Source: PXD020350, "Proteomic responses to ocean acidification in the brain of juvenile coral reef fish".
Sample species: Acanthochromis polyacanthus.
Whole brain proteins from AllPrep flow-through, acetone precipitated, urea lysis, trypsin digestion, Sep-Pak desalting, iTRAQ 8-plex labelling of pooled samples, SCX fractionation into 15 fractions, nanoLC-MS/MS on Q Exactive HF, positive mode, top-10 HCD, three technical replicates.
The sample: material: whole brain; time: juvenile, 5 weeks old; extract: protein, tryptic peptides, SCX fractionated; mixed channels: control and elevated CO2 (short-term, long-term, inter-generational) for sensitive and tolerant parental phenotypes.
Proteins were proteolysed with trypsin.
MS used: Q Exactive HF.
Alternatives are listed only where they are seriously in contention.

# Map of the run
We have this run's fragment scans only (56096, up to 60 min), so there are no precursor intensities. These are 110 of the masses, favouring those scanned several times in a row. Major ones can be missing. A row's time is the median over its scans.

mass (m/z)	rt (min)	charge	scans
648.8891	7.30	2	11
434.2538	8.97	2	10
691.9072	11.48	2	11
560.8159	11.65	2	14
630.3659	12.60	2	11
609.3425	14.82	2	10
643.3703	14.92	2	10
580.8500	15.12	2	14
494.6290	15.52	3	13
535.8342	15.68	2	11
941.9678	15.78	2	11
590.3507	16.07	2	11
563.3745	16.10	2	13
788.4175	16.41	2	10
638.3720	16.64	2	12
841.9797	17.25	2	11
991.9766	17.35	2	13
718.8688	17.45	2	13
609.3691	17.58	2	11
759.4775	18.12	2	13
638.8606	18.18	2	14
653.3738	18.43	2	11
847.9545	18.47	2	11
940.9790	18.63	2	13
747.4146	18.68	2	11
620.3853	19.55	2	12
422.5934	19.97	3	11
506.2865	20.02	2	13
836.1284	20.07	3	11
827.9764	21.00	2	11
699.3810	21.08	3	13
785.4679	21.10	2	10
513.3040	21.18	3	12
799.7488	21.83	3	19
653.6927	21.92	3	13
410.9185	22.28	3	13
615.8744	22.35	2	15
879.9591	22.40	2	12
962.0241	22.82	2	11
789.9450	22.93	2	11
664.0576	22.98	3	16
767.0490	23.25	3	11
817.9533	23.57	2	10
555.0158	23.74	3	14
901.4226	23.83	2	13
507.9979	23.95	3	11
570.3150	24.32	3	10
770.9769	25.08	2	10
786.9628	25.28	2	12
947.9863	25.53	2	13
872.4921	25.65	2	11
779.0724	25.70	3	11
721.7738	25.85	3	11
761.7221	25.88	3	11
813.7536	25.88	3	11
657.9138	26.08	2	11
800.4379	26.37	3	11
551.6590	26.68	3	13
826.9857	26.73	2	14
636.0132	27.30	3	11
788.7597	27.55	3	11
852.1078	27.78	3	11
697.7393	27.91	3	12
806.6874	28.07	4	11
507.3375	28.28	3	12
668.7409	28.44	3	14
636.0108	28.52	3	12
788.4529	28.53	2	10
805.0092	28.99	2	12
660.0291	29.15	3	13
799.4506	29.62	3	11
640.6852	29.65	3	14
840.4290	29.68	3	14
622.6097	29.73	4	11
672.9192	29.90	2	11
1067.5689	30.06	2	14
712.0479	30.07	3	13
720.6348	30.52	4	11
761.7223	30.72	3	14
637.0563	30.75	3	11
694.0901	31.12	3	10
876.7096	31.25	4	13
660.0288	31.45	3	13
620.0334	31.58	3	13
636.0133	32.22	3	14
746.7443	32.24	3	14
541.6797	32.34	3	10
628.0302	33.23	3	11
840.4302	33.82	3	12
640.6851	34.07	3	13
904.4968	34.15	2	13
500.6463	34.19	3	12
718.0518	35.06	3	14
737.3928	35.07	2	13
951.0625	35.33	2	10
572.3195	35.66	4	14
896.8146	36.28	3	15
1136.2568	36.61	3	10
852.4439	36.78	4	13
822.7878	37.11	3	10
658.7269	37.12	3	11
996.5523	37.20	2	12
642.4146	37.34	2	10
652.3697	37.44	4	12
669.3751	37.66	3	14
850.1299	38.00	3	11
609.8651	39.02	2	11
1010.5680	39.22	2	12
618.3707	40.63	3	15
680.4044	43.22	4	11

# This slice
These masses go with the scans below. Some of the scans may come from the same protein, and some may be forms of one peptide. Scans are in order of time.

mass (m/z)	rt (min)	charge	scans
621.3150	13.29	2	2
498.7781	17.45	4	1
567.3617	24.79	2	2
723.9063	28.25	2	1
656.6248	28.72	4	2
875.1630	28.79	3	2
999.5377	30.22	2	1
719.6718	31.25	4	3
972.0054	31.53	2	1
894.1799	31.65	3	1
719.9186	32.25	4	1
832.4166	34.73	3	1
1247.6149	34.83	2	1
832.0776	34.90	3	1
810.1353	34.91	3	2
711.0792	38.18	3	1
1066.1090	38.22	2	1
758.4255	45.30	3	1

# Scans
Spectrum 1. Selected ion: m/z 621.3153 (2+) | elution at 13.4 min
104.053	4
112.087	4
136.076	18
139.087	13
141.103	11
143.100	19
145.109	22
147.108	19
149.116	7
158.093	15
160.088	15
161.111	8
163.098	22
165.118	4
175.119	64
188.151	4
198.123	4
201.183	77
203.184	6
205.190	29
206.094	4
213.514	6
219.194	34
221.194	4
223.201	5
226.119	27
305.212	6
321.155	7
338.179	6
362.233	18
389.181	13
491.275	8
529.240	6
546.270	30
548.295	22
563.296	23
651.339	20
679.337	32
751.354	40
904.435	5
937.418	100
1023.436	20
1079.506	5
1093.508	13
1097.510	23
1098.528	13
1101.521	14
Interpretation: [iTRAQ8plex]-GEGMPQYR
Certainty: very high, 99%
Matched peaks:
104.053	4	M immonium
112.087	4	R-NH3 immonium
136.076	18	Y immonium
139.087	13	?
141.103	11	?
143.100	19	?
145.109	22	?
147.108	19	?
149.116	7	?
158.093	15	y1-NH3
160.088	15	?
161.111	8	?
163.098	22	?
165.118	4	?
175.119	64	y1
188.151	4	?
198.123	4	?
201.183	77	?
203.184	6	?
205.190	29	?
206.094	4	?
213.514	6	?
219.194	34	?
221.194	4	?
223.201	5	?
226.119	27	?
305.212	6	tag ion
321.155	7	y2-NH3
338.179	6	y2
362.233	18	b1
389.181	13	int. PQY
491.275	8	b2
529.240	6	?
546.270	30	y4-NH3
548.295	22	b3
563.296	23	y4
651.339	20	a4
679.337	32	b4
751.354	40	y6
904.435	5	b6
937.418	100	?
1023.436	20	?
1079.506	5	?
1093.508	13	?
1097.510	23	?
1098.528	13	?
1101.521	14	?

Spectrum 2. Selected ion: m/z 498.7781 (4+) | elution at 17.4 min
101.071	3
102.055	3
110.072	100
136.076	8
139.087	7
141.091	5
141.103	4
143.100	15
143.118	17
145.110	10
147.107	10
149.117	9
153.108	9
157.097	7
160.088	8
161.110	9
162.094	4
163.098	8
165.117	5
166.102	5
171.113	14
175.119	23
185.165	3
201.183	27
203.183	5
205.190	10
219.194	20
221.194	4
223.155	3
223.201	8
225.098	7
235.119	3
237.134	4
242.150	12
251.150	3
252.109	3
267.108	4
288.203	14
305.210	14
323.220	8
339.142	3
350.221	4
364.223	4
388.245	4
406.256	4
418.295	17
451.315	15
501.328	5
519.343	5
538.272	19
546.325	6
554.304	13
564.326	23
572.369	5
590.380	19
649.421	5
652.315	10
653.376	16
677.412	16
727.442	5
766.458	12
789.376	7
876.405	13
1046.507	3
Interpretation: [iTRAQ8plex]-TTGLVGLAVSHNPHER
Certainty: very high, 99%
Matched peaks:
101.071	3	?
102.055	3	E immonium
110.072	100	H immonium
136.076	8	?
139.087	7	?
141.091	5	?
141.103	4	?
143.100	15	?
143.118	17	?
145.110	10	?
147.107	10	?
149.117	9	?
153.108	9	?
157.097	7	?
160.088	8	?
161.110	9	?
162.094	4	?
163.098	8	?
165.117	5	?
166.102	5	?
171.113	14	?
175.119	23	y1
185.165	3	?
201.183	27	?
203.183	5	?
205.190	10	?
219.194	20	?
221.194	4	?
223.155	3	?
223.201	8	?
225.098	7	?
235.119	3	?
237.134	4	?
242.150	12	int. GLA
251.150	3	?
252.109	3	?
267.108	4	?
288.203	14	?
305.210	14	tag ion
323.220	8	?
339.142	3	int. SHN
350.221	4	?
364.223	4	?
388.245	4	?
406.256	4	b1
418.295	17	?
451.315	15	?
501.328	5	?
519.343	5	?
538.272	19	y4
546.325	6	b3-H2O
554.304	13	?
564.326	23	b3
572.369	5	?
590.380	19	?
649.421	5	a4
652.315	10	y5
653.376	16	?
677.412	16	b4
727.442	5	?
766.458	12	?
789.376	7	y6
876.405	13	y7
1046.507	3	y9
Probably co-isolated: [iTRAQ8plex]-ITAHLVHELR, 3+, precursor 498.30. Ions: 288.203 [y2] | 519.343 [b2] | 554.304 [y4] | 590.380 [b3] | 653.376 [y5] | 727.442 [b4] | 766.458 [y6]

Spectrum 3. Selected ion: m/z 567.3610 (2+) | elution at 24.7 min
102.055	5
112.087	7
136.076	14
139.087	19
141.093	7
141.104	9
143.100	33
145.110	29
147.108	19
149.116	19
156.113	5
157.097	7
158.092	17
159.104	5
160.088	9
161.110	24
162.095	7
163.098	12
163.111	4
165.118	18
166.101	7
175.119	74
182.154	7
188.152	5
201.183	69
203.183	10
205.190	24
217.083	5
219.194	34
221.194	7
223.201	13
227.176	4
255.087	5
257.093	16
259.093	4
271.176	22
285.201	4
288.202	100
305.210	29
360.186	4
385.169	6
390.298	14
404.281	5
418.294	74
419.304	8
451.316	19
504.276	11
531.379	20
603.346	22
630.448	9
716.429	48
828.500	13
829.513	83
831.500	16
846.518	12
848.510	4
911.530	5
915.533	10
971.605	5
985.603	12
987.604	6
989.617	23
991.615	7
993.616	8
Interpretation: [iTRAQ8plex]-IIVSELR
Certainty: very high, 98%
Matched peaks:
102.055	5	E immonium
112.087	7	R-NH3 immonium
136.076	14	?
139.087	19	?
141.093	7	?
141.104	9	?
143.100	33	?
145.110	29	?
147.108	19	?
149.116	19	?
156.113	5	?
157.097	7	?
158.092	17	y1-NH3
159.104	5	?
160.088	9	?
161.110	24	?
162.095	7	?
163.098	12	?
163.111	4	?
165.118	18	?
166.101	7	?
175.119	74	y1
182.154	7	?
188.152	5	?
201.183	69	?
203.183	10	?
205.190	24	?
217.083	5	?
219.194	34	?
221.194	7	?
223.201	13	?
227.176	4	?
255.087	5	?
257.093	16	?
259.093	4	?
271.176	22	y2-NH3
285.201	4	?
288.202	100	y2
305.210	29	tag ion
360.186	4	?
385.169	6	?
390.298	14	a1
404.281	5	?
418.294	74	b1
419.304	8	?
451.316	19	?
504.276	11	y4
531.379	20	b2
603.346	22	y5
630.448	9	b3
716.429	48	y6
828.500	13	?
829.513	83	?
831.500	16	?
846.518	12	b5
848.510	4	?
911.530	5	?
915.533	10	?
971.605	5	?
985.603	12	?
987.604	6	?
989.617	23	?
991.615	7	?
993.616	8	?

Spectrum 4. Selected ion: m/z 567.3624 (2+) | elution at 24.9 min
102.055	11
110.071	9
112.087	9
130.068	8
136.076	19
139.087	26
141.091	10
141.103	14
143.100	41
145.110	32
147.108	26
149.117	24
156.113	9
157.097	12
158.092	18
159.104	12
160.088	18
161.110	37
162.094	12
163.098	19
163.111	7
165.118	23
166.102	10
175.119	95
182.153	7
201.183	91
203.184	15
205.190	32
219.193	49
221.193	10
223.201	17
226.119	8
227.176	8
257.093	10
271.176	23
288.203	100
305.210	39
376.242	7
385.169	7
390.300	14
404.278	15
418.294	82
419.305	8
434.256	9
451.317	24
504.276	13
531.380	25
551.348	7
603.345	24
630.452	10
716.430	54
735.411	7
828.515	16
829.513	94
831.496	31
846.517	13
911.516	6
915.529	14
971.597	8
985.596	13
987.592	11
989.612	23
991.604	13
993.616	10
Same precursor as scan 3 and at about the same time. Shared peaks include that scan's b2, b3, b5, y1, y2, y4, y5 and y6.
Interpretation: [iTRAQ8plex]-IIVSELR
Certainty: high, 95%
Matched peaks:
102.055	11	E immonium
110.071	9	?
112.087	9	R-NH3 immonium
130.068	8	?
136.076	19	?
139.087	26	?
141.091	10	?
141.103	14	?
143.100	41	?
145.110	32	?
147.108	26	?
149.117	24	?
156.113	9	?
157.097	12	?
158.092	18	y1-NH3
159.104	12	?
160.088	18	?
161.110	37	?
162.094	12	?
163.098	19	?
163.111	7	?
165.118	23	?
166.102	10	?
175.119	95	y1
182.153	7	?
201.183	91	?
203.184	15	?
205.190	32	?
219.193	49	?
221.193	10	?
223.201	17	?
226.119	8	?
227.176	8	?
257.093	10	?
271.176	23	y2-NH3
288.203	100	y2
305.210	39	tag ion
376.242	7	?
385.169	7	?
390.300	14	a1
404.278	15	?
418.294	82	b1
419.305	8	?
434.256	9	?
451.317	24	?
504.276	13	y4
531.380	25	b2
551.348	7	?
603.345	24	y5
630.452	10	b3
716.430	54	y6
735.411	7	?
828.515	16	b5-H2O
829.513	94	?
831.496	31	?
846.517	13	b5
911.516	6	?
915.529	14	?
971.597	8	?
985.596	13	?
987.592	11	?
989.612	23	?
991.604	13	?
993.616	10	?

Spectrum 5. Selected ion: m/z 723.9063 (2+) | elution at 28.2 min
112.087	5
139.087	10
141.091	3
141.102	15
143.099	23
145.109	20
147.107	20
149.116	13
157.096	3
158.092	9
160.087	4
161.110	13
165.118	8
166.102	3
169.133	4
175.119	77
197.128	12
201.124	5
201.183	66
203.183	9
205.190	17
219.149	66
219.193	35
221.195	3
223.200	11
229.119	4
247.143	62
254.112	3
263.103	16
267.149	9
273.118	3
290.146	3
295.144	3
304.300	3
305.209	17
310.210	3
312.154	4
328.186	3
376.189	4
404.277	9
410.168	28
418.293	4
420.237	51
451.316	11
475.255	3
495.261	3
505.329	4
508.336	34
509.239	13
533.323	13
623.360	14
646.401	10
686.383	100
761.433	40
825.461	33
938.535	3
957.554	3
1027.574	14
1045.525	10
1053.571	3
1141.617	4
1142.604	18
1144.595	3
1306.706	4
Interpretation: [iTRAQ8plex]-DLLDPVISDR
Certainty: very high, 99%
Matched peaks:
112.087	5	R-NH3 immonium
139.087	10	?
141.091	3	?
141.102	15	?
143.099	23	?
145.109	20	?
147.107	20	?
149.116	13	?
157.096	3	?
158.092	9	y1-NH3
160.087	4	?
161.110	13	?
165.118	8	?
166.102	3	?
169.133	4	?
175.119	77	y1
197.128	12	?
201.124	5	?
201.183	66	?
203.183	9	?
205.190	17	?
219.149	66	?
219.193	35	?
221.195	3	?
223.200	11	?
229.119	4	?
247.143	62	?
254.112	3	?
263.103	16	?
267.149	9	?
273.118	3	y2-NH3
290.146	3	y2
295.144	3	?
304.300	3	?
305.209	17	?
310.210	3	int. PVI
312.154	4	int. DPV
328.186	3	?
376.189	4	?
404.277	9	?
410.168	28	?
418.293	4	?
420.237	51	b1
451.316	11	?
475.255	3	?
495.261	3	?
505.329	4	a2
508.336	34	?
509.239	13	?
533.323	13	b2
623.360	14	?
646.401	10	b3
686.383	100	y6
761.433	40	b4
825.461	33	?
938.535	3	?
957.554	3	b6
1027.574	14	y9
1045.525	10	?
1053.571	3	?
1141.617	4	?
1142.604	18	?
1144.595	3	?
1306.706	4	?

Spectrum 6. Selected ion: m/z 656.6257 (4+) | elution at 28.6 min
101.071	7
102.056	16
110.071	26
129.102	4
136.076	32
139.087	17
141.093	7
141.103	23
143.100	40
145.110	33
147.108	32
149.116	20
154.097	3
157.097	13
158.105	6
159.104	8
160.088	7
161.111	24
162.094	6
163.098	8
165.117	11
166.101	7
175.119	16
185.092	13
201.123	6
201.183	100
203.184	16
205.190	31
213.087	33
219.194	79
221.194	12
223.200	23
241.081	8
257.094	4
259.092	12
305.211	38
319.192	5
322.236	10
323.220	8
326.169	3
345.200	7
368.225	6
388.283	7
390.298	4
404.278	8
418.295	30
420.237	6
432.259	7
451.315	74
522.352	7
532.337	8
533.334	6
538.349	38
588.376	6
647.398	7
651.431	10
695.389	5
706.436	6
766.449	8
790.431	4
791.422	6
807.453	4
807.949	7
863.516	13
Interpretation: [iTRAQ8plex]-LNYK[iTRAQ8plex]VEEEFPDLSK[iTRAQ8plex]
Certainty: very high, 99%
Matched peaks:
101.071	7	?
102.056	16	E immonium
110.071	26	?
129.102	4	?
136.076	32	Y immonium
139.087	17	?
141.093	7	?
141.103	23	?
143.100	40	?
145.110	33	?
147.108	32	?
149.116	20	?
154.097	3	?
157.097	13	?
158.105	6	?
159.104	8	?
160.088	7	?
161.111	24	?
162.094	6	?
163.098	8	?
165.117	11	?
166.101	7	?
175.119	16	?
185.092	13	?
201.123	6	?
201.183	100	?
203.184	16	?
205.190	31	?
213.087	33	?
219.194	79	?
221.194	12	?
223.200	23	?
241.081	8	?
257.094	4	?
259.092	12	?
305.211	38	tag ion
319.192	5	?
322.236	10	?
323.220	8	?
326.169	3	int. PDL
345.200	7	?
368.225	6	?
388.283	7	?
390.298	4	a1
404.278	8	?
418.295	30	b1
420.237	6	?
432.259	7	y5^2
451.315	74	y1
522.352	7	?
532.337	8	b2
533.334	6	?
538.349	38	y2
588.376	6	?
647.398	7	?
651.431	10	y3
695.389	5	?
706.436	6	?
766.449	8	?
790.431	4	?
791.422	6	?
807.453	4	b8^2
807.949	7	?
863.516	13	y5

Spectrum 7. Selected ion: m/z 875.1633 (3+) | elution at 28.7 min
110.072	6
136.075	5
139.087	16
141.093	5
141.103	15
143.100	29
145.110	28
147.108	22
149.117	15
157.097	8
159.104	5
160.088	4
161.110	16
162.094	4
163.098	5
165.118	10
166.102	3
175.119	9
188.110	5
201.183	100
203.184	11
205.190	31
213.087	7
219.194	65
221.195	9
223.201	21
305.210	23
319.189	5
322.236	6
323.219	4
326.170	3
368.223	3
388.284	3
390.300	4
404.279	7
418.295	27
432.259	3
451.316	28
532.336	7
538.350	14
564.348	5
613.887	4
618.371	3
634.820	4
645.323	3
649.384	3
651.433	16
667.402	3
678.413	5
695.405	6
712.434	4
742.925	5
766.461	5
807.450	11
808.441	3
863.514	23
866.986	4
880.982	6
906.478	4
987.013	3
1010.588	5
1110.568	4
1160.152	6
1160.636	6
The same neutral mass as scan 6, at another charge and at about the same time. Recurring here: that scan's b1, b2, b8^2, y1, y2, y3, y5 and y5^2.
Interpretation: [iTRAQ8plex]-LNYK[iTRAQ8plex]VEEEFPDLSK[iTRAQ8plex]
Certainty: very high, 99%
Matched peaks:
110.072	6	?
136.075	5	Y immonium
139.087	16	?
141.093	5	?
141.103	15	?
143.100	29	?
145.110	28	?
147.108	22	?
149.117	15	?
157.097	8	?
159.104	5	?
160.088	4	?
161.110	16	?
162.094	4	?
163.098	5	?
165.118	10	?
166.102	3	?
175.119	9	?
188.110	5	?
201.183	100	?
203.184	11	?
205.190	31	?
213.087	7	?
219.194	65	?
221.195	9	?
223.201	21	?
305.210	23	tag ion
319.189	5	?
322.236	6	?
323.219	4	?
326.170	3	int. PDL
368.223	3	?
388.284	3	?
390.300	4	a1
404.279	7	?
418.295	27	b1
432.259	3	y5^2
451.316	28	y1
532.336	7	b2
538.350	14	y2
564.348	5	b4^2
613.887	4	b5^2
618.371	3	?
634.820	4	?
645.323	3	?
649.384	3	?
651.433	16	y3
667.402	3	a3
678.413	5	b6^2
695.405	6	b3
712.434	4	?
742.925	5	b7^2
766.461	5	y4
807.450	11	b8^2
808.441	3	?
863.514	23	y5
866.986	4	?
880.982	6	b9^2
906.478	4	?
987.013	3	b11^2
1010.588	5	y6
1110.568	4	?
1160.152	6	?
1160.636	6	?

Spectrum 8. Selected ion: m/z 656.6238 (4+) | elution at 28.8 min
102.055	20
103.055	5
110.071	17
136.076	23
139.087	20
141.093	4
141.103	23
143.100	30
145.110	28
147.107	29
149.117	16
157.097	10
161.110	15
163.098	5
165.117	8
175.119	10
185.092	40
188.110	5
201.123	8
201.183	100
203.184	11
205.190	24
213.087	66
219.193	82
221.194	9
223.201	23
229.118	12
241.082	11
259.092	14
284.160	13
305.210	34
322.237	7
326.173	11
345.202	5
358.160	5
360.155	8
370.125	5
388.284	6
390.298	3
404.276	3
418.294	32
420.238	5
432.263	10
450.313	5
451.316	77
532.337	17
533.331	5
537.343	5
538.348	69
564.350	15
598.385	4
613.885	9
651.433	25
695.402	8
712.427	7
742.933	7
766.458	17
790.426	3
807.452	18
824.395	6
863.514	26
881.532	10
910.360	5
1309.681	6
Same neutral mass as scan 7, at another charge and at about the same time. Shared peaks include that scan's b7^2, b8^2, y1, y2, y3, y4, y5 and y5^2.
Interpretation: [iTRAQ8plex]-LNYK[iTRAQ8plex]VEEEFPDLSK[iTRAQ8plex]
Certainty: very high, 99%
Matched peaks:
102.055	20	E immonium
103.055	5	?
110.071	17	?
136.076	23	Y immonium
139.087	20	?
141.093	4	?
141.103	23	?
143.100	30	?
145.110	28	?
147.107	29	?
149.117	16	?
157.097	10	?
161.110	15	?
163.098	5	?
165.117	8	?
175.119	10	?
185.092	40	?
188.110	5	?
201.123	8	?
201.183	100	?
203.184	11	?
205.190	24	?
213.087	66	?
219.193	82	?
221.194	9	?
223.201	23	?
229.118	12	?
241.082	11	?
259.092	14	?
284.160	13	?
305.210	34	tag ion
322.237	7	?
326.173	11	int. PDL
345.202	5	?
358.160	5	int. VEE
360.155	8	int. FPD
370.125	5	?
388.284	6	?
390.298	3	a1
404.276	3	?
418.294	32	b1
420.238	5	?
432.263	10	y5^2
450.313	5	?
451.316	77	y1
532.337	17	b2
533.331	5	?
537.343	5	?
538.348	69	y2
564.350	15	b4^2
598.385	4	?
613.885	9	b5^2
651.433	25	y3
695.402	8	b3
712.427	7	?
742.933	7	b7^2
766.458	17	y4
790.426	3	?
807.452	18	b8^2
824.395	6	?
863.514	26	y5
881.532	10	?
910.360	5	?
1309.681	6	?

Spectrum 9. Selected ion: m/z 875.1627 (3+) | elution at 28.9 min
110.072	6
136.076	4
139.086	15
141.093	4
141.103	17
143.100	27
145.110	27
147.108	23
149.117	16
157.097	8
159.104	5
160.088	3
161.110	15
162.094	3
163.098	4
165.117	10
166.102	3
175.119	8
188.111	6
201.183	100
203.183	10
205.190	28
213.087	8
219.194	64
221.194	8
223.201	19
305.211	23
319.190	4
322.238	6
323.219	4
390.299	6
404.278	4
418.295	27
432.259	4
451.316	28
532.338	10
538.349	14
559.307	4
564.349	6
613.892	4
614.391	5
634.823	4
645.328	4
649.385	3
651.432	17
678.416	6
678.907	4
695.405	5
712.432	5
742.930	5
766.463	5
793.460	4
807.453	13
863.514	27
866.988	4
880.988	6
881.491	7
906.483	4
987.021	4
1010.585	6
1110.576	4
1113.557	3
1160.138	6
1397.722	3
The same neutral mass as scan 8, at another charge and at about the same time. The peaks in common include that scan's b7^2, b8^2, y1, y2, y3, y4, y5 and y5^2.
Interpretation: [iTRAQ8plex]-LNYK[iTRAQ8plex]VEEEFPDLSK[iTRAQ8plex]
Certainty: very high, 99%
Matched peaks:
110.072	6	?
136.076	4	Y immonium
139.086	15	?
141.093	4	?
141.103	17	?
143.100	27	?
145.110	27	?
147.108	23	?
149.117	16	?
157.097	8	?
159.104	5	?
160.088	3	?
161.110	15	?
162.094	3	?
163.098	4	?
165.117	10	?
166.102	3	?
175.119	8	?
188.111	6	?
201.183	100	?
203.183	10	?
205.190	28	?
213.087	8	?
219.194	64	?
221.194	8	?
223.201	19	?
305.211	23	tag ion
319.190	4	?
322.238	6	?
323.219	4	?
390.299	6	a1
404.278	4	?
418.295	27	b1
432.259	4	y5^2
451.316	28	y1
532.338	10	b2
538.349	14	y2
559.307	4	?
564.349	6	b4^2
613.892	4	b5^2
614.391	5	b5^2 iso1
634.823	4	?
645.328	4	?
649.385	3	?
651.432	17	y3
678.416	6	b6^2
678.907	4	?
695.405	5	b3
712.432	5	?
742.930	5	b7^2
766.463	5	y4
793.460	4	?
807.453	13	b8^2
863.514	27	y5
866.988	4	?
880.988	6	b9^2
881.491	7	b9^2 iso1
906.483	4	?
987.021	4	b11^2
1010.585	6	y6
1110.576	4	?
1113.557	3	?
1160.138	6	?
1397.722	3	y9

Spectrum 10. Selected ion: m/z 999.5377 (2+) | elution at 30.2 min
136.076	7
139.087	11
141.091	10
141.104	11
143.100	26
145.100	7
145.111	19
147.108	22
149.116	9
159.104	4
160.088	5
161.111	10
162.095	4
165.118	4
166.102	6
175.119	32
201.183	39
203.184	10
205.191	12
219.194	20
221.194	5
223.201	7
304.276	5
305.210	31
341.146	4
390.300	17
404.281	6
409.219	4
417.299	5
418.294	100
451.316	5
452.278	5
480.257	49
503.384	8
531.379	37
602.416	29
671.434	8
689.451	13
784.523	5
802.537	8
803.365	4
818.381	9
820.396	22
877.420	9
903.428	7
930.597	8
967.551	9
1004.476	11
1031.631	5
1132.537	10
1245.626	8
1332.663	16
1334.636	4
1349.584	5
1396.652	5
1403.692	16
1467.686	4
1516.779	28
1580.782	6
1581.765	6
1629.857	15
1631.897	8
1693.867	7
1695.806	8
Interpretation: [iTRAQ8plex]-ILASLQTM[Oxidation]PQDAAYR
Certainty: very high, 99%
Matched peaks:
136.076	7	Y immonium
139.087	11	?
141.091	10	?
141.104	11	?
143.100	26	?
145.100	7	?
145.111	19	?
147.108	22	?
149.116	9	?
159.104	4	?
160.088	5	?
161.111	10	?
162.095	4	?
165.118	4	?
166.102	6	?
175.119	32	y1
201.183	39	?
203.184	10	?
205.191	12	?
219.194	20	?
221.194	5	?
223.201	7	?
304.276	5	?
305.210	31	tag ion
341.146	4	int. PQD
390.300	17	a1
404.281	6	?
409.219	4	y3
417.299	5	?
418.294	100	b1
451.316	5	?
452.278	5	?
480.257	49	y4
503.384	8	a2
531.379	37	b2
602.416	29	b3
671.434	8	b4-H2O
689.451	13	b4
784.523	5	b5-H2O
802.537	8	b5
803.365	4	y7-NH3
818.381	9	?
820.396	22	y7
877.420	9	?
903.428	7	y8-CH4SO
930.597	8	b6
967.551	9	?
1004.476	11	y9-CH4SO
1031.631	5	b7
1132.537	10	y10-CH4SO
1245.626	8	y11-CH4SO
1332.663	16	y12-CH4SO
1334.636	4	?
1349.584	5	?
1396.652	5	y12
1403.692	16	y13-CH4SO
1467.686	4	y13
1516.779	28	y14-CH4SO
1580.782	6	y14
1581.765	6	?
1629.857	15	?
1631.897	8	?
1693.867	7	?
1695.806	8	?

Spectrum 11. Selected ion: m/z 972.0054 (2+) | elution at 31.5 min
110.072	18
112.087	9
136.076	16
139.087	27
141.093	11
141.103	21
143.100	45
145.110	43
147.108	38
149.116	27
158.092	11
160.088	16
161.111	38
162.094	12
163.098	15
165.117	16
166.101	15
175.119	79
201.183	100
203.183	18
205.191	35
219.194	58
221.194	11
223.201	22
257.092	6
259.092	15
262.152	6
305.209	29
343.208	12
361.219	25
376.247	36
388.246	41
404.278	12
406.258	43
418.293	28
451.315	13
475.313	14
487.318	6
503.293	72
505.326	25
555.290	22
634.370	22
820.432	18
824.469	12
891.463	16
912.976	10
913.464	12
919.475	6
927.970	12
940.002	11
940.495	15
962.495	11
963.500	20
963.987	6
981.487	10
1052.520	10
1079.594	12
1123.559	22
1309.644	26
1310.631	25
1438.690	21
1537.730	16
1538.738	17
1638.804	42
Interpretation: [iTRAQ8plex]-TVEGEAASYLDQISR
Certainty: very high, 99%
Matched peaks:
110.072	18	?
112.087	9	R-NH3 immonium
136.076	16	Y immonium
139.087	27	?
141.093	11	?
141.103	21	?
143.100	45	?
145.110	43	?
147.108	38	?
149.116	27	?
158.092	11	y1-NH3
160.088	16	?
161.111	38	?
162.094	12	?
163.098	15	?
165.117	16	?
166.101	15	?
175.119	79	y1
201.183	100	?
203.183	18	?
205.191	35	?
219.194	58	?
221.194	11	?
223.201	22	?
257.092	6	?
259.092	15	?
262.152	6	y2
305.209	29	tag ion
343.208	12	?
361.219	25	?
376.247	36	?
388.246	41	?
404.278	12	?
406.258	43	b1
418.293	28	?
451.315	13	?
475.313	14	?
487.318	6	b2-H2O
503.293	72	y4
505.326	25	b2
555.290	22	?
634.370	22	b3
820.432	18	b5
824.469	12	?
891.463	16	b6
912.976	10	?
913.464	12	?
919.475	6	?
927.970	12	?
940.002	11	?
940.495	15	?
962.495	11	b7
963.500	20	p-NH3^2
963.987	6	?
981.487	10	y8
1052.520	10	y9
1079.594	12	?
1123.559	22	y10
1309.644	26	y12
1310.631	25	?
1438.690	21	y13
1537.730	16	y14
1538.738	17	y14 iso1
1638.804	42	?

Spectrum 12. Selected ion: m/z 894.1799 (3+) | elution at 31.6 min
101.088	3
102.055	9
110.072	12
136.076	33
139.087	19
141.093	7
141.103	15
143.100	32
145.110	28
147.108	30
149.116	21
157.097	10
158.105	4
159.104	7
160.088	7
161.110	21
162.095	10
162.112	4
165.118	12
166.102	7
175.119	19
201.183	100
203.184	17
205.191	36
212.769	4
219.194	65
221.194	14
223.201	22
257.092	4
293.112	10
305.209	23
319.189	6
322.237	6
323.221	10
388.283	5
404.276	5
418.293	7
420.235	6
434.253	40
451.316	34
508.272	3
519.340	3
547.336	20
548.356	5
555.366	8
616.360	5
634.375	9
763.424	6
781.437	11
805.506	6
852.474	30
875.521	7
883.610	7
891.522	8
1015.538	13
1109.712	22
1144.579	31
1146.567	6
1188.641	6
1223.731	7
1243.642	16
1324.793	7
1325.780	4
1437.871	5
Interpretation: [iTRAQ8plex]-EISFAYEVLTNPEK[iTRAQ8plex]K[iTRAQ8plex]
Certainty: very high, 99%
Matched peaks:
101.088	3	?
102.055	9	E immonium
110.072	12	?
136.076	33	Y immonium
139.087	19	?
141.093	7	?
141.103	15	?
143.100	32	?
145.110	28	?
147.108	30	?
149.116	21	?
157.097	10	?
158.105	4	?
159.104	7	?
160.088	7	?
161.110	21	?
162.095	10	?
162.112	4	?
165.118	12	?
166.102	7	?
175.119	19	?
201.183	100	?
203.184	17	?
205.191	36	?
212.769	4	?
219.194	65	?
221.194	14	?
223.201	22	?
257.092	4	?
293.112	10	?
305.209	23	tag ion
319.189	6	?
322.237	6	?
323.221	10	?
388.283	5	?
404.276	5	?
418.293	7	?
420.235	6	?
434.253	40	b1
451.316	34	y1
508.272	3	?
519.340	3	a2
547.336	20	b2
548.356	5	?
555.366	8	y4^2
616.360	5	b3-H2O
634.375	9	b3
763.424	6	b4-H2O
781.437	11	b4
805.506	6	?
852.474	30	b5
875.521	7	?
883.610	7	y2
891.522	8	?
1015.538	13	b6
1109.712	22	y4
1144.579	31	b7
1146.567	6	?
1188.641	6	?
1223.731	7	?
1243.642	16	b8
1324.793	7	y6
1325.780	4	?
1437.871	5	y7

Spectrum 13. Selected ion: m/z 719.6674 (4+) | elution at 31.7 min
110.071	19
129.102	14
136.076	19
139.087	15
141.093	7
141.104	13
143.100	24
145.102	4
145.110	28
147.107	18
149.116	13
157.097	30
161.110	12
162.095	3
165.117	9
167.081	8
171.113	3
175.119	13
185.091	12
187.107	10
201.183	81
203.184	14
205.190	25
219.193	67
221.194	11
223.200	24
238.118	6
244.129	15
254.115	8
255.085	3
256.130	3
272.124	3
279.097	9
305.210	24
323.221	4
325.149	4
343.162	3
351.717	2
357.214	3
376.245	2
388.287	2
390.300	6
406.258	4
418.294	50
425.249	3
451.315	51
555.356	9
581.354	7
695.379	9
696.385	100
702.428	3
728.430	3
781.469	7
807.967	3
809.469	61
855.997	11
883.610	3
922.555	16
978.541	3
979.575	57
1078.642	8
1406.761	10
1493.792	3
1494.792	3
Interpretation: [iTRAQ8plex]-LYDILGVSPSASENELK[iTRAQ8plex]K[iTRAQ8plex]
Certainty: moderate, 75%
Other contenders: [iTRAQ8plex]-LYDLLGVSPSASENELK[iTRAQ8plex]K[iTRAQ8plex] (very low, 25%)
I/L variants: identical fragment masses.
Matched peaks, taking the likeliest candidate:
110.071	19	?
129.102	14	?
136.076	19	Y immonium
139.087	15	?
141.093	7	?
141.104	13	?
143.100	24	?
145.102	4	?
145.110	28	?
147.107	18	?
149.116	13	?
157.097	30	?
161.110	12	?
162.095	3	?
165.117	9	?
167.081	8	?
171.113	3	?
175.119	13	?
185.091	12	?
187.107	10	?
201.183	81	?
203.184	14	?
205.190	25	?
219.193	67	?
221.194	11	?
223.200	24	?
238.118	6	int. PSA-H2O
244.129	15	int. GVS
254.115	8	int. SPS-H2O
255.085	3	?
256.130	3	int. PSA
272.124	3	int. SPS
279.097	9	?
305.210	24	tag ion
323.221	4	?
325.149	4	?
343.162	3	int. SPSA
351.717	2	?
357.214	3	int. LGVS
376.245	2	?
388.287	2	?
390.300	6	a1
406.258	4	?
418.294	50	b1
425.249	3	?
451.315	51	y1
555.356	9	?
581.354	7	b2
695.379	9	?
696.385	100	b3
702.428	3	?
728.430	3	y7^2
781.469	7	a4
807.967	3	?
809.469	61	b4
855.997	11	y10^2
883.610	3	y2
922.555	16	b5
978.541	3	?
979.575	57	b6
1078.642	8	b7
1406.761	10	?
1493.792	3	?
1494.792	3	?

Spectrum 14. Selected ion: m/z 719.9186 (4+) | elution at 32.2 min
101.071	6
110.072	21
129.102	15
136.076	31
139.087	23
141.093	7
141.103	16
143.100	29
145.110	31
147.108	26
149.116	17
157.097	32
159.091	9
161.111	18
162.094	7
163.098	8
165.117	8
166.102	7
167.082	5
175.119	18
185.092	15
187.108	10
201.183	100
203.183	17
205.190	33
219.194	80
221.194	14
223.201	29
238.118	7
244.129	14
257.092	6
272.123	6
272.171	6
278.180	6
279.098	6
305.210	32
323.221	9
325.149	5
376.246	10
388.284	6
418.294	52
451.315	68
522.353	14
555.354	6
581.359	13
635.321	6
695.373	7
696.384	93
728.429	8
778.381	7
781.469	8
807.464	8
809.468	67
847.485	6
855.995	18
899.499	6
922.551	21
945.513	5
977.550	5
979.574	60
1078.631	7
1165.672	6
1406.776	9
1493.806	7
Interpretation: [iTRAQ8plex]-LYDILGVSPSASENELK[iTRAQ8plex]K[iTRAQ8plex] with an M+1 precursor
Certainty: high, 95%
Other contenders: [iTRAQ8plex]-LYDLLGVSPSASENELK[iTRAQ8plex]K[iTRAQ8plex] with an M+1 precursor (very low, 5%)
I/L variants: identical fragment masses.
Matched peaks, taking the likeliest candidate:
101.071	6	?
110.072	21	?
129.102	15	?
136.076	31	Y immonium
139.087	23	?
141.093	7	?
141.103	16	?
143.100	29	?
145.110	31	?
147.108	26	?
149.116	17	?
157.097	32	?
159.091	9	?
161.111	18	?
162.094	7	?
163.098	8	?
165.117	8	?
166.102	7	?
167.082	5	?
175.119	18	?
185.092	15	?
187.108	10	?
201.183	100	?
203.183	17	?
205.190	33	?
219.194	80	?
221.194	14	?
223.201	29	?
238.118	7	?
244.129	14	int. GVS
257.092	6	?
272.123	6	int. SPS
272.171	6	?
278.180	6	?
279.098	6	?
305.210	32	tag ion
323.221	9	?
325.149	5	?
376.246	10	?
388.284	6	?
418.294	52	b1
451.315	68	y1
522.353	14	?
555.354	6	?
581.359	13	b2
635.321	6	?
695.373	7	?
696.384	93	b3
728.429	8	y7^2
778.381	7	?
781.469	8	a4
807.464	8	y9^2
809.468	67	b4
847.485	6	y10-NH3^2
855.995	18	y10^2
899.499	6	y11^2
922.551	21	b5
945.513	5	?
977.550	5	y13^2
979.574	60	b6
1078.631	7	b7
1165.672	6	b8
1406.776	9	?
1493.806	7	?

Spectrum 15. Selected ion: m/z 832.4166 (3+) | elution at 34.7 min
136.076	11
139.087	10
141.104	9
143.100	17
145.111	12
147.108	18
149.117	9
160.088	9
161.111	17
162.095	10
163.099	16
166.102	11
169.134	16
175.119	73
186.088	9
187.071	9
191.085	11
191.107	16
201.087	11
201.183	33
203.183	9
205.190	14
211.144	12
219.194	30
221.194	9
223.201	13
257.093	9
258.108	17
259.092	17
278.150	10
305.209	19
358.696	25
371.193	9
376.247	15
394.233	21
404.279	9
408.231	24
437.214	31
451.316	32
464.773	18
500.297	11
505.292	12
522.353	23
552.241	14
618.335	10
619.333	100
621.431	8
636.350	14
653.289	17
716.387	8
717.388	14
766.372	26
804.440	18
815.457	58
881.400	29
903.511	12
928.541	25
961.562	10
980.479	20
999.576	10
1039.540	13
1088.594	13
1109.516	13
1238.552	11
Interpretation: [iTRAQ8plex]-AENPVIAADAEEVDLTDFDR with an M+1 precursor
Certainty: very high, 99%
Matched peaks:
136.076	11	?
139.087	10	?
141.104	9	?
143.100	17	?
145.111	12	?
147.108	18	?
149.117	9	?
160.088	9	?
161.111	17	?
162.095	10	?
163.099	16	?
166.102	11	?
169.134	16	?
175.119	73	y1
186.088	9	?
187.071	9	?
191.085	11	?
191.107	16	?
201.087	11	?
201.183	33	?
203.183	9	?
205.190	14	?
211.144	12	?
219.194	30	?
221.194	9	?
223.201	13	?
257.093	9	?
258.108	17	int. AAD
259.092	17	?
278.150	10	?
305.209	19	?
358.696	25	?
371.193	9	int. IAAD
376.247	15	b1
394.233	21	?
404.279	9	?
408.231	24	?
437.214	31	y3
451.316	32	?
464.773	18	?
500.297	11	?
505.292	12	b2
522.353	23	?
552.241	14	y4
618.335	10	?
619.333	100	b3
621.431	8	?
636.350	14	?
653.289	17	y5
716.387	8	b4
717.388	14	b4 iso1
766.372	26	y6
804.440	18	?
815.457	58	b5
881.400	29	y7
903.511	12	?
928.541	25	b6
961.562	10	?
980.479	20	?
999.576	10	b7
1039.540	13	?
1088.594	13	?
1109.516	13	y9
1238.552	11	y10

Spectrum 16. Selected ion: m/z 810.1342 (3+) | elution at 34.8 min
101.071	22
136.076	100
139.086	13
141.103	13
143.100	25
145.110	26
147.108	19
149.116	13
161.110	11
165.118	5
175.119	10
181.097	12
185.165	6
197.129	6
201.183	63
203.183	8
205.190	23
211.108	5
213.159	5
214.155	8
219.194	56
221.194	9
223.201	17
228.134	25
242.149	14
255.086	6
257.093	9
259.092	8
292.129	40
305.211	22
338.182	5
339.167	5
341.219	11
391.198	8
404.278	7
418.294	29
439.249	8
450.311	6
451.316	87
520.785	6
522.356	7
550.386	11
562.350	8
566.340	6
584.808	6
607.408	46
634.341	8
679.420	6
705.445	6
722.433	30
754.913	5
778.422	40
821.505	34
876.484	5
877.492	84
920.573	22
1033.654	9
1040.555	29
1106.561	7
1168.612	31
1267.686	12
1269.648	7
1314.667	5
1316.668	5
Interpretation: [iTRAQ8plex]-LGSSEVYQVQLVVDGVK[iTRAQ8plex]
Certainty: very high, 99%
Matched peaks:
101.071	22	Q immonium
136.076	100	Y immonium
139.086	13	?
141.103	13	?
143.100	25	?
145.110	26	?
147.108	19	?
149.116	13	?
161.110	11	?
165.118	5	?
175.119	10	?
181.097	12	?
185.165	6	int. LV-CO
197.129	6	?
201.183	63	?
203.183	8	?
205.190	23	?
211.108	5	?
213.159	5	int. LV
214.155	8	int. QL-CO
219.194	56	?
221.194	9	?
223.201	17	?
228.134	25	int. QV
242.149	14	int. QL
255.086	6	?
257.093	9	?
259.092	8	?
292.129	40	int. YQ
305.211	22	tag ion
338.182	5	?
339.167	5	?
341.219	11	int. VQL
391.198	8	int. VYQ
404.278	7	?
418.294	29	b1
439.249	8	?
450.311	6	?
451.316	87	y1
520.785	6	?
522.356	7	?
550.386	11	y2
562.350	8	b3
566.340	6	?
584.808	6	?
607.408	46	y3
634.341	8	?
679.420	6	?
705.445	6	?
722.433	30	y4
754.913	5	?
778.422	40	b5
821.505	34	y5
876.484	5	?
877.492	84	b6
920.573	22	y6
1033.654	9	y7
1040.555	29	b7
1106.561	7	?
1168.612	31	b8
1267.686	12	b9
1269.648	7	?
1314.667	5	?
1316.668	5	?

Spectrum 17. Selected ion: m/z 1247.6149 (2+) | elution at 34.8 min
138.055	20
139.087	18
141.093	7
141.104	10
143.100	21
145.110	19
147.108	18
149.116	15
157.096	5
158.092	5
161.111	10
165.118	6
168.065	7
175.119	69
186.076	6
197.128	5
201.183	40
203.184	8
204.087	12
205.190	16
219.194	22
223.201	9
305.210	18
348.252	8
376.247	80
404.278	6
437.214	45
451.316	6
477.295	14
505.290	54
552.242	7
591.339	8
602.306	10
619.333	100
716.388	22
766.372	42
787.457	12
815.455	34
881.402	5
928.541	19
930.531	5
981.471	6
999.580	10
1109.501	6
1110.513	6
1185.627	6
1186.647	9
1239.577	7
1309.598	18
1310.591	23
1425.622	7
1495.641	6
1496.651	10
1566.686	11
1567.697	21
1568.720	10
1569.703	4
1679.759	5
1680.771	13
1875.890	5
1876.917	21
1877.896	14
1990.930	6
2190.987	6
Interpretation: [iTRAQ8plex]-AENPVIAADAEEVDLTDFDR
Certainty: very high, 99%
Matched peaks:
138.055	20	?
139.087	18	?
141.093	7	?
141.104	10	?
143.100	21	?
145.110	19	?
147.108	18	?
149.116	15	?
157.096	5	?
158.092	5	y1-NH3
161.111	10	?
165.118	6	?
168.065	7	?
175.119	69	y1
186.076	6	?
197.128	5	int. PV
201.183	40	?
203.184	8	?
204.087	12	?
205.190	16	?
219.194	22	?
223.201	9	?
305.210	18	tag ion
348.252	8	a1
376.247	80	b1
404.278	6	?
437.214	45	y3
451.316	6	?
477.295	14	a2
505.290	54	b2
552.242	7	y4
591.339	8	a3
602.306	10	b3-NH3
619.333	100	b3
716.388	22	b4
766.372	42	y6
787.457	12	a5
815.455	34	b5
881.402	5	y7
928.541	19	b6
930.531	5	?
981.471	6	?
999.580	10	b7
1109.501	6	y9
1110.513	6	y9 iso1
1185.627	6	b9
1186.647	9	?
1239.577	7	?
1309.598	18	y11
1310.591	23	y11 iso1
1425.622	7	?
1495.641	6	y13
1496.651	10	y13 iso1
1566.686	11	y14
1567.697	21	?
1568.720	10	?
1569.703	4	?
1679.759	5	y15
1680.771	13	?
1875.890	5	y17
1876.917	21	?
1877.896	14	?
1990.930	6	?
2190.987	6	?

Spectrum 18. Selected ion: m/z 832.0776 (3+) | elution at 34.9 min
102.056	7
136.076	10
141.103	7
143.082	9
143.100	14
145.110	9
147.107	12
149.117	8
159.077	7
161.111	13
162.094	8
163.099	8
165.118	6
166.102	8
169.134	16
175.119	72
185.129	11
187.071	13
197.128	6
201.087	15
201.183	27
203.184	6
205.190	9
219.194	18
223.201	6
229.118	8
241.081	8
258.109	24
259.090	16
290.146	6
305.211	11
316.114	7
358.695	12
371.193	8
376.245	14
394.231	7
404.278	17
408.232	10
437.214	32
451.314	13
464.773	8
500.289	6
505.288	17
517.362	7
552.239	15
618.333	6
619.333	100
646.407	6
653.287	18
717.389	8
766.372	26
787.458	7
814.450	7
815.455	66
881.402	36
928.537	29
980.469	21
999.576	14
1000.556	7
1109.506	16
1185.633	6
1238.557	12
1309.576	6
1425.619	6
The same neutral mass as scan 17, in a different charge state and at about the same time. Shared peaks include that scan's b9, y1, y3, y4, y6, y7, y9 and y11.
Interpretation: [iTRAQ8plex]-AENPVIAADAEEVDLTDFDR
Certainty: very high, 99%
Matched peaks:
102.056	7	E immonium
136.076	10	?
141.103	7	?
143.082	9	int. AA
143.100	14	?
145.110	9	?
147.107	12	?
149.117	8	?
159.077	7	int. AD-CO
161.111	13	?
162.094	8	?
163.099	8	?
165.118	6	?
166.102	8	?
169.134	16	int. PV-CO
175.119	72	y1
185.129	11	int. IA
187.071	13	int. AD
197.128	6	int. PV
201.087	15	int. AE
201.183	27	?
203.184	6	?
205.190	9	?
219.194	18	?
223.201	6	?
229.118	8	int. EV
241.081	8	int. EE-H2O
258.109	24	int. AAD
259.090	16	int. EE
290.146	6	y2
305.211	11	tag ion
316.114	7	int. DAE
358.695	12	?
371.193	8	int. IAAD
376.245	14	b1
394.231	7	?
404.278	17	?
408.232	10	?
437.214	32	y3
451.314	13	?
464.773	8	?
500.289	6	?
505.288	17	b2
517.362	7	?
552.239	15	y4
618.333	6	?
619.333	100	b3
646.407	6	?
653.287	18	y5
717.389	8	?
766.372	26	y6
787.458	7	a5
814.450	7	?
815.455	66	b5
881.402	36	y7
928.537	29	b6
980.469	21	y8
999.576	14	b7
1000.556	7	?
1109.506	16	y9
1185.633	6	b9
1238.557	12	y10
1309.576	6	y11
1425.619	6	?

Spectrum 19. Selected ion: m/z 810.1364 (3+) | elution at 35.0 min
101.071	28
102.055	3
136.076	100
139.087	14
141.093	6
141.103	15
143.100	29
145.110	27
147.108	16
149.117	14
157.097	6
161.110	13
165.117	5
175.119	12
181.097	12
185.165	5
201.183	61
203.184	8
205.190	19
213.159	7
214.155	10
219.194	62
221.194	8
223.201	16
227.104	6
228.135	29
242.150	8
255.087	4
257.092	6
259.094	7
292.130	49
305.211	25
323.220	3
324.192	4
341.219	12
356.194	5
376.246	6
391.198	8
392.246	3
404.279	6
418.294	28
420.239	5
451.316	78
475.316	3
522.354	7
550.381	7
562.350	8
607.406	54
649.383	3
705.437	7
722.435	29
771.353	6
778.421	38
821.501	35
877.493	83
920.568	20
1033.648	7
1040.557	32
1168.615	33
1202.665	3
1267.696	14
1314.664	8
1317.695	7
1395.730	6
The same precursor as scan 16 and at about the same time. The peaks in common include that scan's b9, y1, y2, y3, y4, y5, y6 and y7.
Interpretation: [iTRAQ8plex]-LGSSEVYQVQLVVDGVK[iTRAQ8plex]
Certainty: very high, 99%
Matched peaks:
101.071	28	Q immonium
102.055	3	E immonium
136.076	100	Y immonium
139.087	14	?
141.093	6	?
141.103	15	?
143.100	29	?
145.110	27	?
147.108	16	?
149.117	14	?
157.097	6	int. GV
161.110	13	?
165.117	5	?
175.119	12	?
181.097	12	?
185.165	5	int. LV-CO
201.183	61	?
203.184	8	?
205.190	19	?
213.159	7	int. LV
214.155	10	int. QL-CO
219.194	62	?
221.194	8	?
223.201	16	?
227.104	6	?
228.135	29	int. QV
242.150	8	int. QL
255.087	4	?
257.092	6	?
259.094	7	?
292.130	49	int. YQ
305.211	25	tag ion
323.220	3	?
324.192	4	?
341.219	12	int. VQL
356.194	5	int. QVQ
376.246	6	?
391.198	8	int. VYQ
392.246	3	?
404.279	6	?
418.294	28	b1
420.239	5	?
451.316	78	y1
475.316	3	b2
522.354	7	?
550.381	7	y2
562.350	8	b3
607.406	54	y3
649.383	3	b4
705.437	7	?
722.435	29	y4
771.353	6	?
778.421	38	b5
821.501	35	y5
877.493	83	b6
920.568	20	y6
1033.648	7	y7
1040.557	32	b7
1168.615	33	b8
1202.665	3	?
1267.696	14	b9
1314.664	8	?
1317.695	7	?
1395.730	6	b10

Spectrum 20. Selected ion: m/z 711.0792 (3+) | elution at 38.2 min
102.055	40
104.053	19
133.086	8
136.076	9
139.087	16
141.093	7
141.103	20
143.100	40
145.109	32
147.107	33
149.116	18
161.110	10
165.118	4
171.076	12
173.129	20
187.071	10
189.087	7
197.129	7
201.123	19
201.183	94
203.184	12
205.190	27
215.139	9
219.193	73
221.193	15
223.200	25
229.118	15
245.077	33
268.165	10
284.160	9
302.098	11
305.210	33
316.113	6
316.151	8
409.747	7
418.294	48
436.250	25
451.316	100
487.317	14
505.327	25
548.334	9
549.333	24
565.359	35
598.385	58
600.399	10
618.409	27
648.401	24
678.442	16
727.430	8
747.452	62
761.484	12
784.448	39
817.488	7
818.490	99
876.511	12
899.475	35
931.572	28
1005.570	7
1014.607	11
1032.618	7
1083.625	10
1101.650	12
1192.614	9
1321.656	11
Interpretation: [iTRAQ8plex]-LSIEALTSLDGEFK[iTRAQ8plex]
Certainty: high, 90%
Matched peaks:
102.055	40	E immonium
104.053	19	?
133.086	8	?
136.076	9	?
139.087	16	?
141.093	7	?
141.103	20	?
143.100	40	?
145.109	32	?
147.107	33	?
149.116	18	?
161.110	10	?
165.118	4	?
171.076	12	?
173.129	20	?
187.071	10	?
189.087	7	?
197.129	7	?
201.123	19	?
201.183	94	?
203.184	12	?
205.190	27	?
215.139	9	?
219.193	73	?
221.193	15	?
223.200	25	?
229.118	15	?
245.077	33	?
268.165	10	?
284.160	9	?
302.098	11	int. DGE
305.210	33	tag ion
316.113	6	?
316.151	8	int. SLD
409.747	7	?
418.294	48	b1
436.250	25	?
451.316	100	y1
487.317	14	b2-H2O
505.327	25	b2
548.334	9	?
549.333	24	?
565.359	35	?
598.385	58	y2
600.399	10	b3-H2O
618.409	27	b3
648.401	24	?
678.442	16	?
727.430	8	y3
747.452	62	b4
761.484	12	?
784.448	39	y4
817.488	7	?
818.490	99	b5
876.511	12	?
899.475	35	y5
931.572	28	b6
1005.570	7	?
1014.607	11	b7-H2O
1032.618	7	b7
1083.625	10	?
1101.650	12	b8-H2O
1192.614	9	?
1321.656	11	?

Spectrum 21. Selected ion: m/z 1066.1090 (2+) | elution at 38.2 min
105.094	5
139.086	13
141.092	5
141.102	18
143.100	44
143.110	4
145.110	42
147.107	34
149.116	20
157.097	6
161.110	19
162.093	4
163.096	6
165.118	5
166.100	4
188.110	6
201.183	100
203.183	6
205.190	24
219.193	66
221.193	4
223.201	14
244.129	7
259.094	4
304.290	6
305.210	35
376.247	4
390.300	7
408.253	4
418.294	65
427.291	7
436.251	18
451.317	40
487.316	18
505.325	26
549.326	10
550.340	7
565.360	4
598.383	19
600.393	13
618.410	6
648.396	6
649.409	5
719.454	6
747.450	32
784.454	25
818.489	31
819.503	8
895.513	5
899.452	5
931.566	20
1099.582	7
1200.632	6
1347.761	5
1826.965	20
Same neutral mass as scan 20, at another charge and at about the same time. Shared peaks include scan 20's b2, b3, b4, b5, b6, y1, y2 and y4.
Interpretation: [iTRAQ8plex]-LSIEALTSLDGEFK[iTRAQ8plex]
Certainty: very high, 99%
Matched peaks:
105.094	5	?
139.086	13	?
141.092	5	?
141.102	18	?
143.100	44	?
143.110	4	?
145.110	42	?
147.107	34	?
149.116	20	?
157.097	6	?
161.110	19	?
162.093	4	?
163.096	6	?
165.118	5	?
166.100	4	?
188.110	6	?
201.183	100	?
203.183	6	?
205.190	24	?
219.193	66	?
221.193	4	?
223.201	14	?
244.129	7	?
259.094	4	?
304.290	6	?
305.210	35	tag ion
376.247	4	?
390.300	7	a1
408.253	4	?
418.294	65	b1
427.291	7	?
436.251	18	?
451.317	40	y1
487.316	18	b2-H2O
505.325	26	b2
549.326	10	?
550.340	7	?
565.360	4	?
598.383	19	y2
600.393	13	b3-H2O
618.410	6	b3
648.396	6	?
649.409	5	?
719.454	6	a4
747.450	32	b4
784.454	25	y4
818.489	31	b5
819.503	8	?
895.513	5	?
899.452	5	?
931.566	20	b6
1099.582	7	y7
1200.632	6	y8
1347.761	5	b10
1826.965	20	?

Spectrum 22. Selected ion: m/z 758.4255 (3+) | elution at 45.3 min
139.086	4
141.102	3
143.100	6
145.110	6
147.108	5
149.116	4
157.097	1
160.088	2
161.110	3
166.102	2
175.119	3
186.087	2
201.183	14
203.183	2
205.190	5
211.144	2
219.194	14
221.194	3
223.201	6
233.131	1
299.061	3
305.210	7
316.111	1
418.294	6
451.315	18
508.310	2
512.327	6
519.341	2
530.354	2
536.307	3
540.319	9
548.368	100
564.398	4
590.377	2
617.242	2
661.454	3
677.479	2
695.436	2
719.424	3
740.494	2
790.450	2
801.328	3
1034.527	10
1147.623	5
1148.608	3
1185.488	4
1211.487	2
Interpretation: [iTRAQ8plex]-ITAEAEDLVANFFPK[iTRAQ8plex]
Certainty: very high, 99%
Matched peaks:
139.086	4	?
141.102	3	?
143.100	6	?
145.110	6	?
147.108	5	?
149.116	4	?
157.097	1	?
160.088	2	?
161.110	3	?
166.102	2	?
175.119	3	?
186.087	2	int. AN
201.183	14	?
203.183	2	?
205.190	5	?
211.144	2	?
219.194	14	?
221.194	3	?
223.201	6	?
233.131	1	?
299.061	3	?
305.210	7	tag ion
316.111	1	int. AED
418.294	6	b1
451.315	18	y1
508.310	2	?
512.327	6	?
519.341	2	b2
530.354	2	y2-H2O
536.307	3	?
540.319	9	?
548.368	100	y2
564.398	4	?
590.377	2	b3
617.242	2	?
661.454	3	?
677.479	2	?
695.436	2	y3
719.424	3	b4
740.494	2	?
790.450	2	b5
801.328	3	?
1034.527	10	b7
1147.623	5	?
1148.608	3	?
1185.488	4	?
1211.487	2	?

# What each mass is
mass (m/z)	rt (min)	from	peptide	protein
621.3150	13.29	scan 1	[iTRAQ8plex]-GEGMPQYR	DnaJ homolog subfamily A member 2 (A0A3Q1F4J3)
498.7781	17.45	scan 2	[iTRAQ8plex]-TTGLVGLAVSHNPHER	NADH dehydrogenase [ubiquinone] 1 alpha subcomplex subunit 5 (A0A3Q1G436)
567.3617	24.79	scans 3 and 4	[iTRAQ8plex]-IIVSELR	Proteasome activator complex subunit 3 (A0A3Q1FWZ3)
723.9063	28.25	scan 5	[iTRAQ8plex]-DLLDPVISDR	creatine kinase (A0A3Q1F100)
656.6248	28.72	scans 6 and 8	[iTRAQ8plex]-LNYK[iTRAQ8plex]VEEEFPDLSK[iTRAQ8plex]	creatine kinase (A0A3Q1F100)
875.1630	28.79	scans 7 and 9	[iTRAQ8plex]-LNYK[iTRAQ8plex]VEEEFPDLSK[iTRAQ8plex]	creatine kinase (A0A3Q1F100)
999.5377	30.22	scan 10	[iTRAQ8plex]-ILASLQTM[Oxidation]PQDAAYR	NADH dehydrogenase [ubiquinone] 1 alpha subcomplex subunit 5 (A0A3Q1G436)
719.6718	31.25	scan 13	[iTRAQ8plex]-LYDILGVSPSASENELK[iTRAQ8plex]K[iTRAQ8plex] (I or L uncertain)	DnaJ homolog subfamily A member 2 (A0A3Q1F4J3)
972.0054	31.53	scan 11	[iTRAQ8plex]-TVEGEAASYLDQISR	Proteasome activator complex subunit 3 (A0A3Q1FWZ3)
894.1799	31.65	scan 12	[iTRAQ8plex]-EISFAYEVLTNPEK[iTRAQ8plex]K[iTRAQ8plex]	DnaJ homolog subfamily A member 2 (A0A3Q1F4J3)
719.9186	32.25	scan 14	[iTRAQ8plex]-LYDILGVSPSASENELK[iTRAQ8plex]K[iTRAQ8plex] with an M+1 precursor	DnaJ homolog subfamily A member 2 (A0A3Q1F4J3)
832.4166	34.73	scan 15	[iTRAQ8plex]-AENPVIAADAEEVDLTDFDR with an M+1 precursor	DnaJ homolog subfamily A member 2 (A0A3Q1F4J3)
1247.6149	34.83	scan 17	[iTRAQ8plex]-AENPVIAADAEEVDLTDFDR	DnaJ homolog subfamily A member 2 (A0A3Q1F4J3)
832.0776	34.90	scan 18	[iTRAQ8plex]-AENPVIAADAEEVDLTDFDR	DnaJ homolog subfamily A member 2 (A0A3Q1F4J3)
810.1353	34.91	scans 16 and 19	[iTRAQ8plex]-LGSSEVYQVQLVVDGVK[iTRAQ8plex]	creatine kinase (A0A3Q1F100)
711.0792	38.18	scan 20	[iTRAQ8plex]-LSIEALTSLDGEFK[iTRAQ8plex]	creatine kinase (A0A3Q1F100)
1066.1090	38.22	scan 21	[iTRAQ8plex]-LSIEALTSLDGEFK[iTRAQ8plex]	creatine kinase (A0A3Q1F100)
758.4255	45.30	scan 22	[iTRAQ8plex]-ITAEAEDLVANFFPK[iTRAQ8plex]	Proteasome activator complex subunit 3 (A0A3Q1FWZ3)

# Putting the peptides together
- Scans 1, 12, 13, 14, 15, 17 and 18: 4 peptides of DnaJ homolog subfamily A member 2 (A0A3Q1F4J3). These scans cover residues 9-26, 49-63, 315-322 and 360-379 of its 412 residues.
- Scans 2 and 10: 2 peptides of NADH dehydrogenase [ubiquinone] 1 alpha subcomplex subunit 5 (A0A3Q1G436). These scans cover residues 20-35 and 43-57 of its 122 residues.
- Scans 3, 4, 11 and 22: 3 peptides of Proteasome activator complex subunit 3 (A0A3Q1FWZ3). These scans cover residues 22-36, 169-183 and 221-227 of its 256 residues.
- Scans 5, 6, 7, 8, 9, 16, 19, 20 and 21: 4 peptides of creatine kinase (A0A3Q1F100). These scans cover residues 12-25, 87-96, 157-170 and 342-358 of its 381 residues.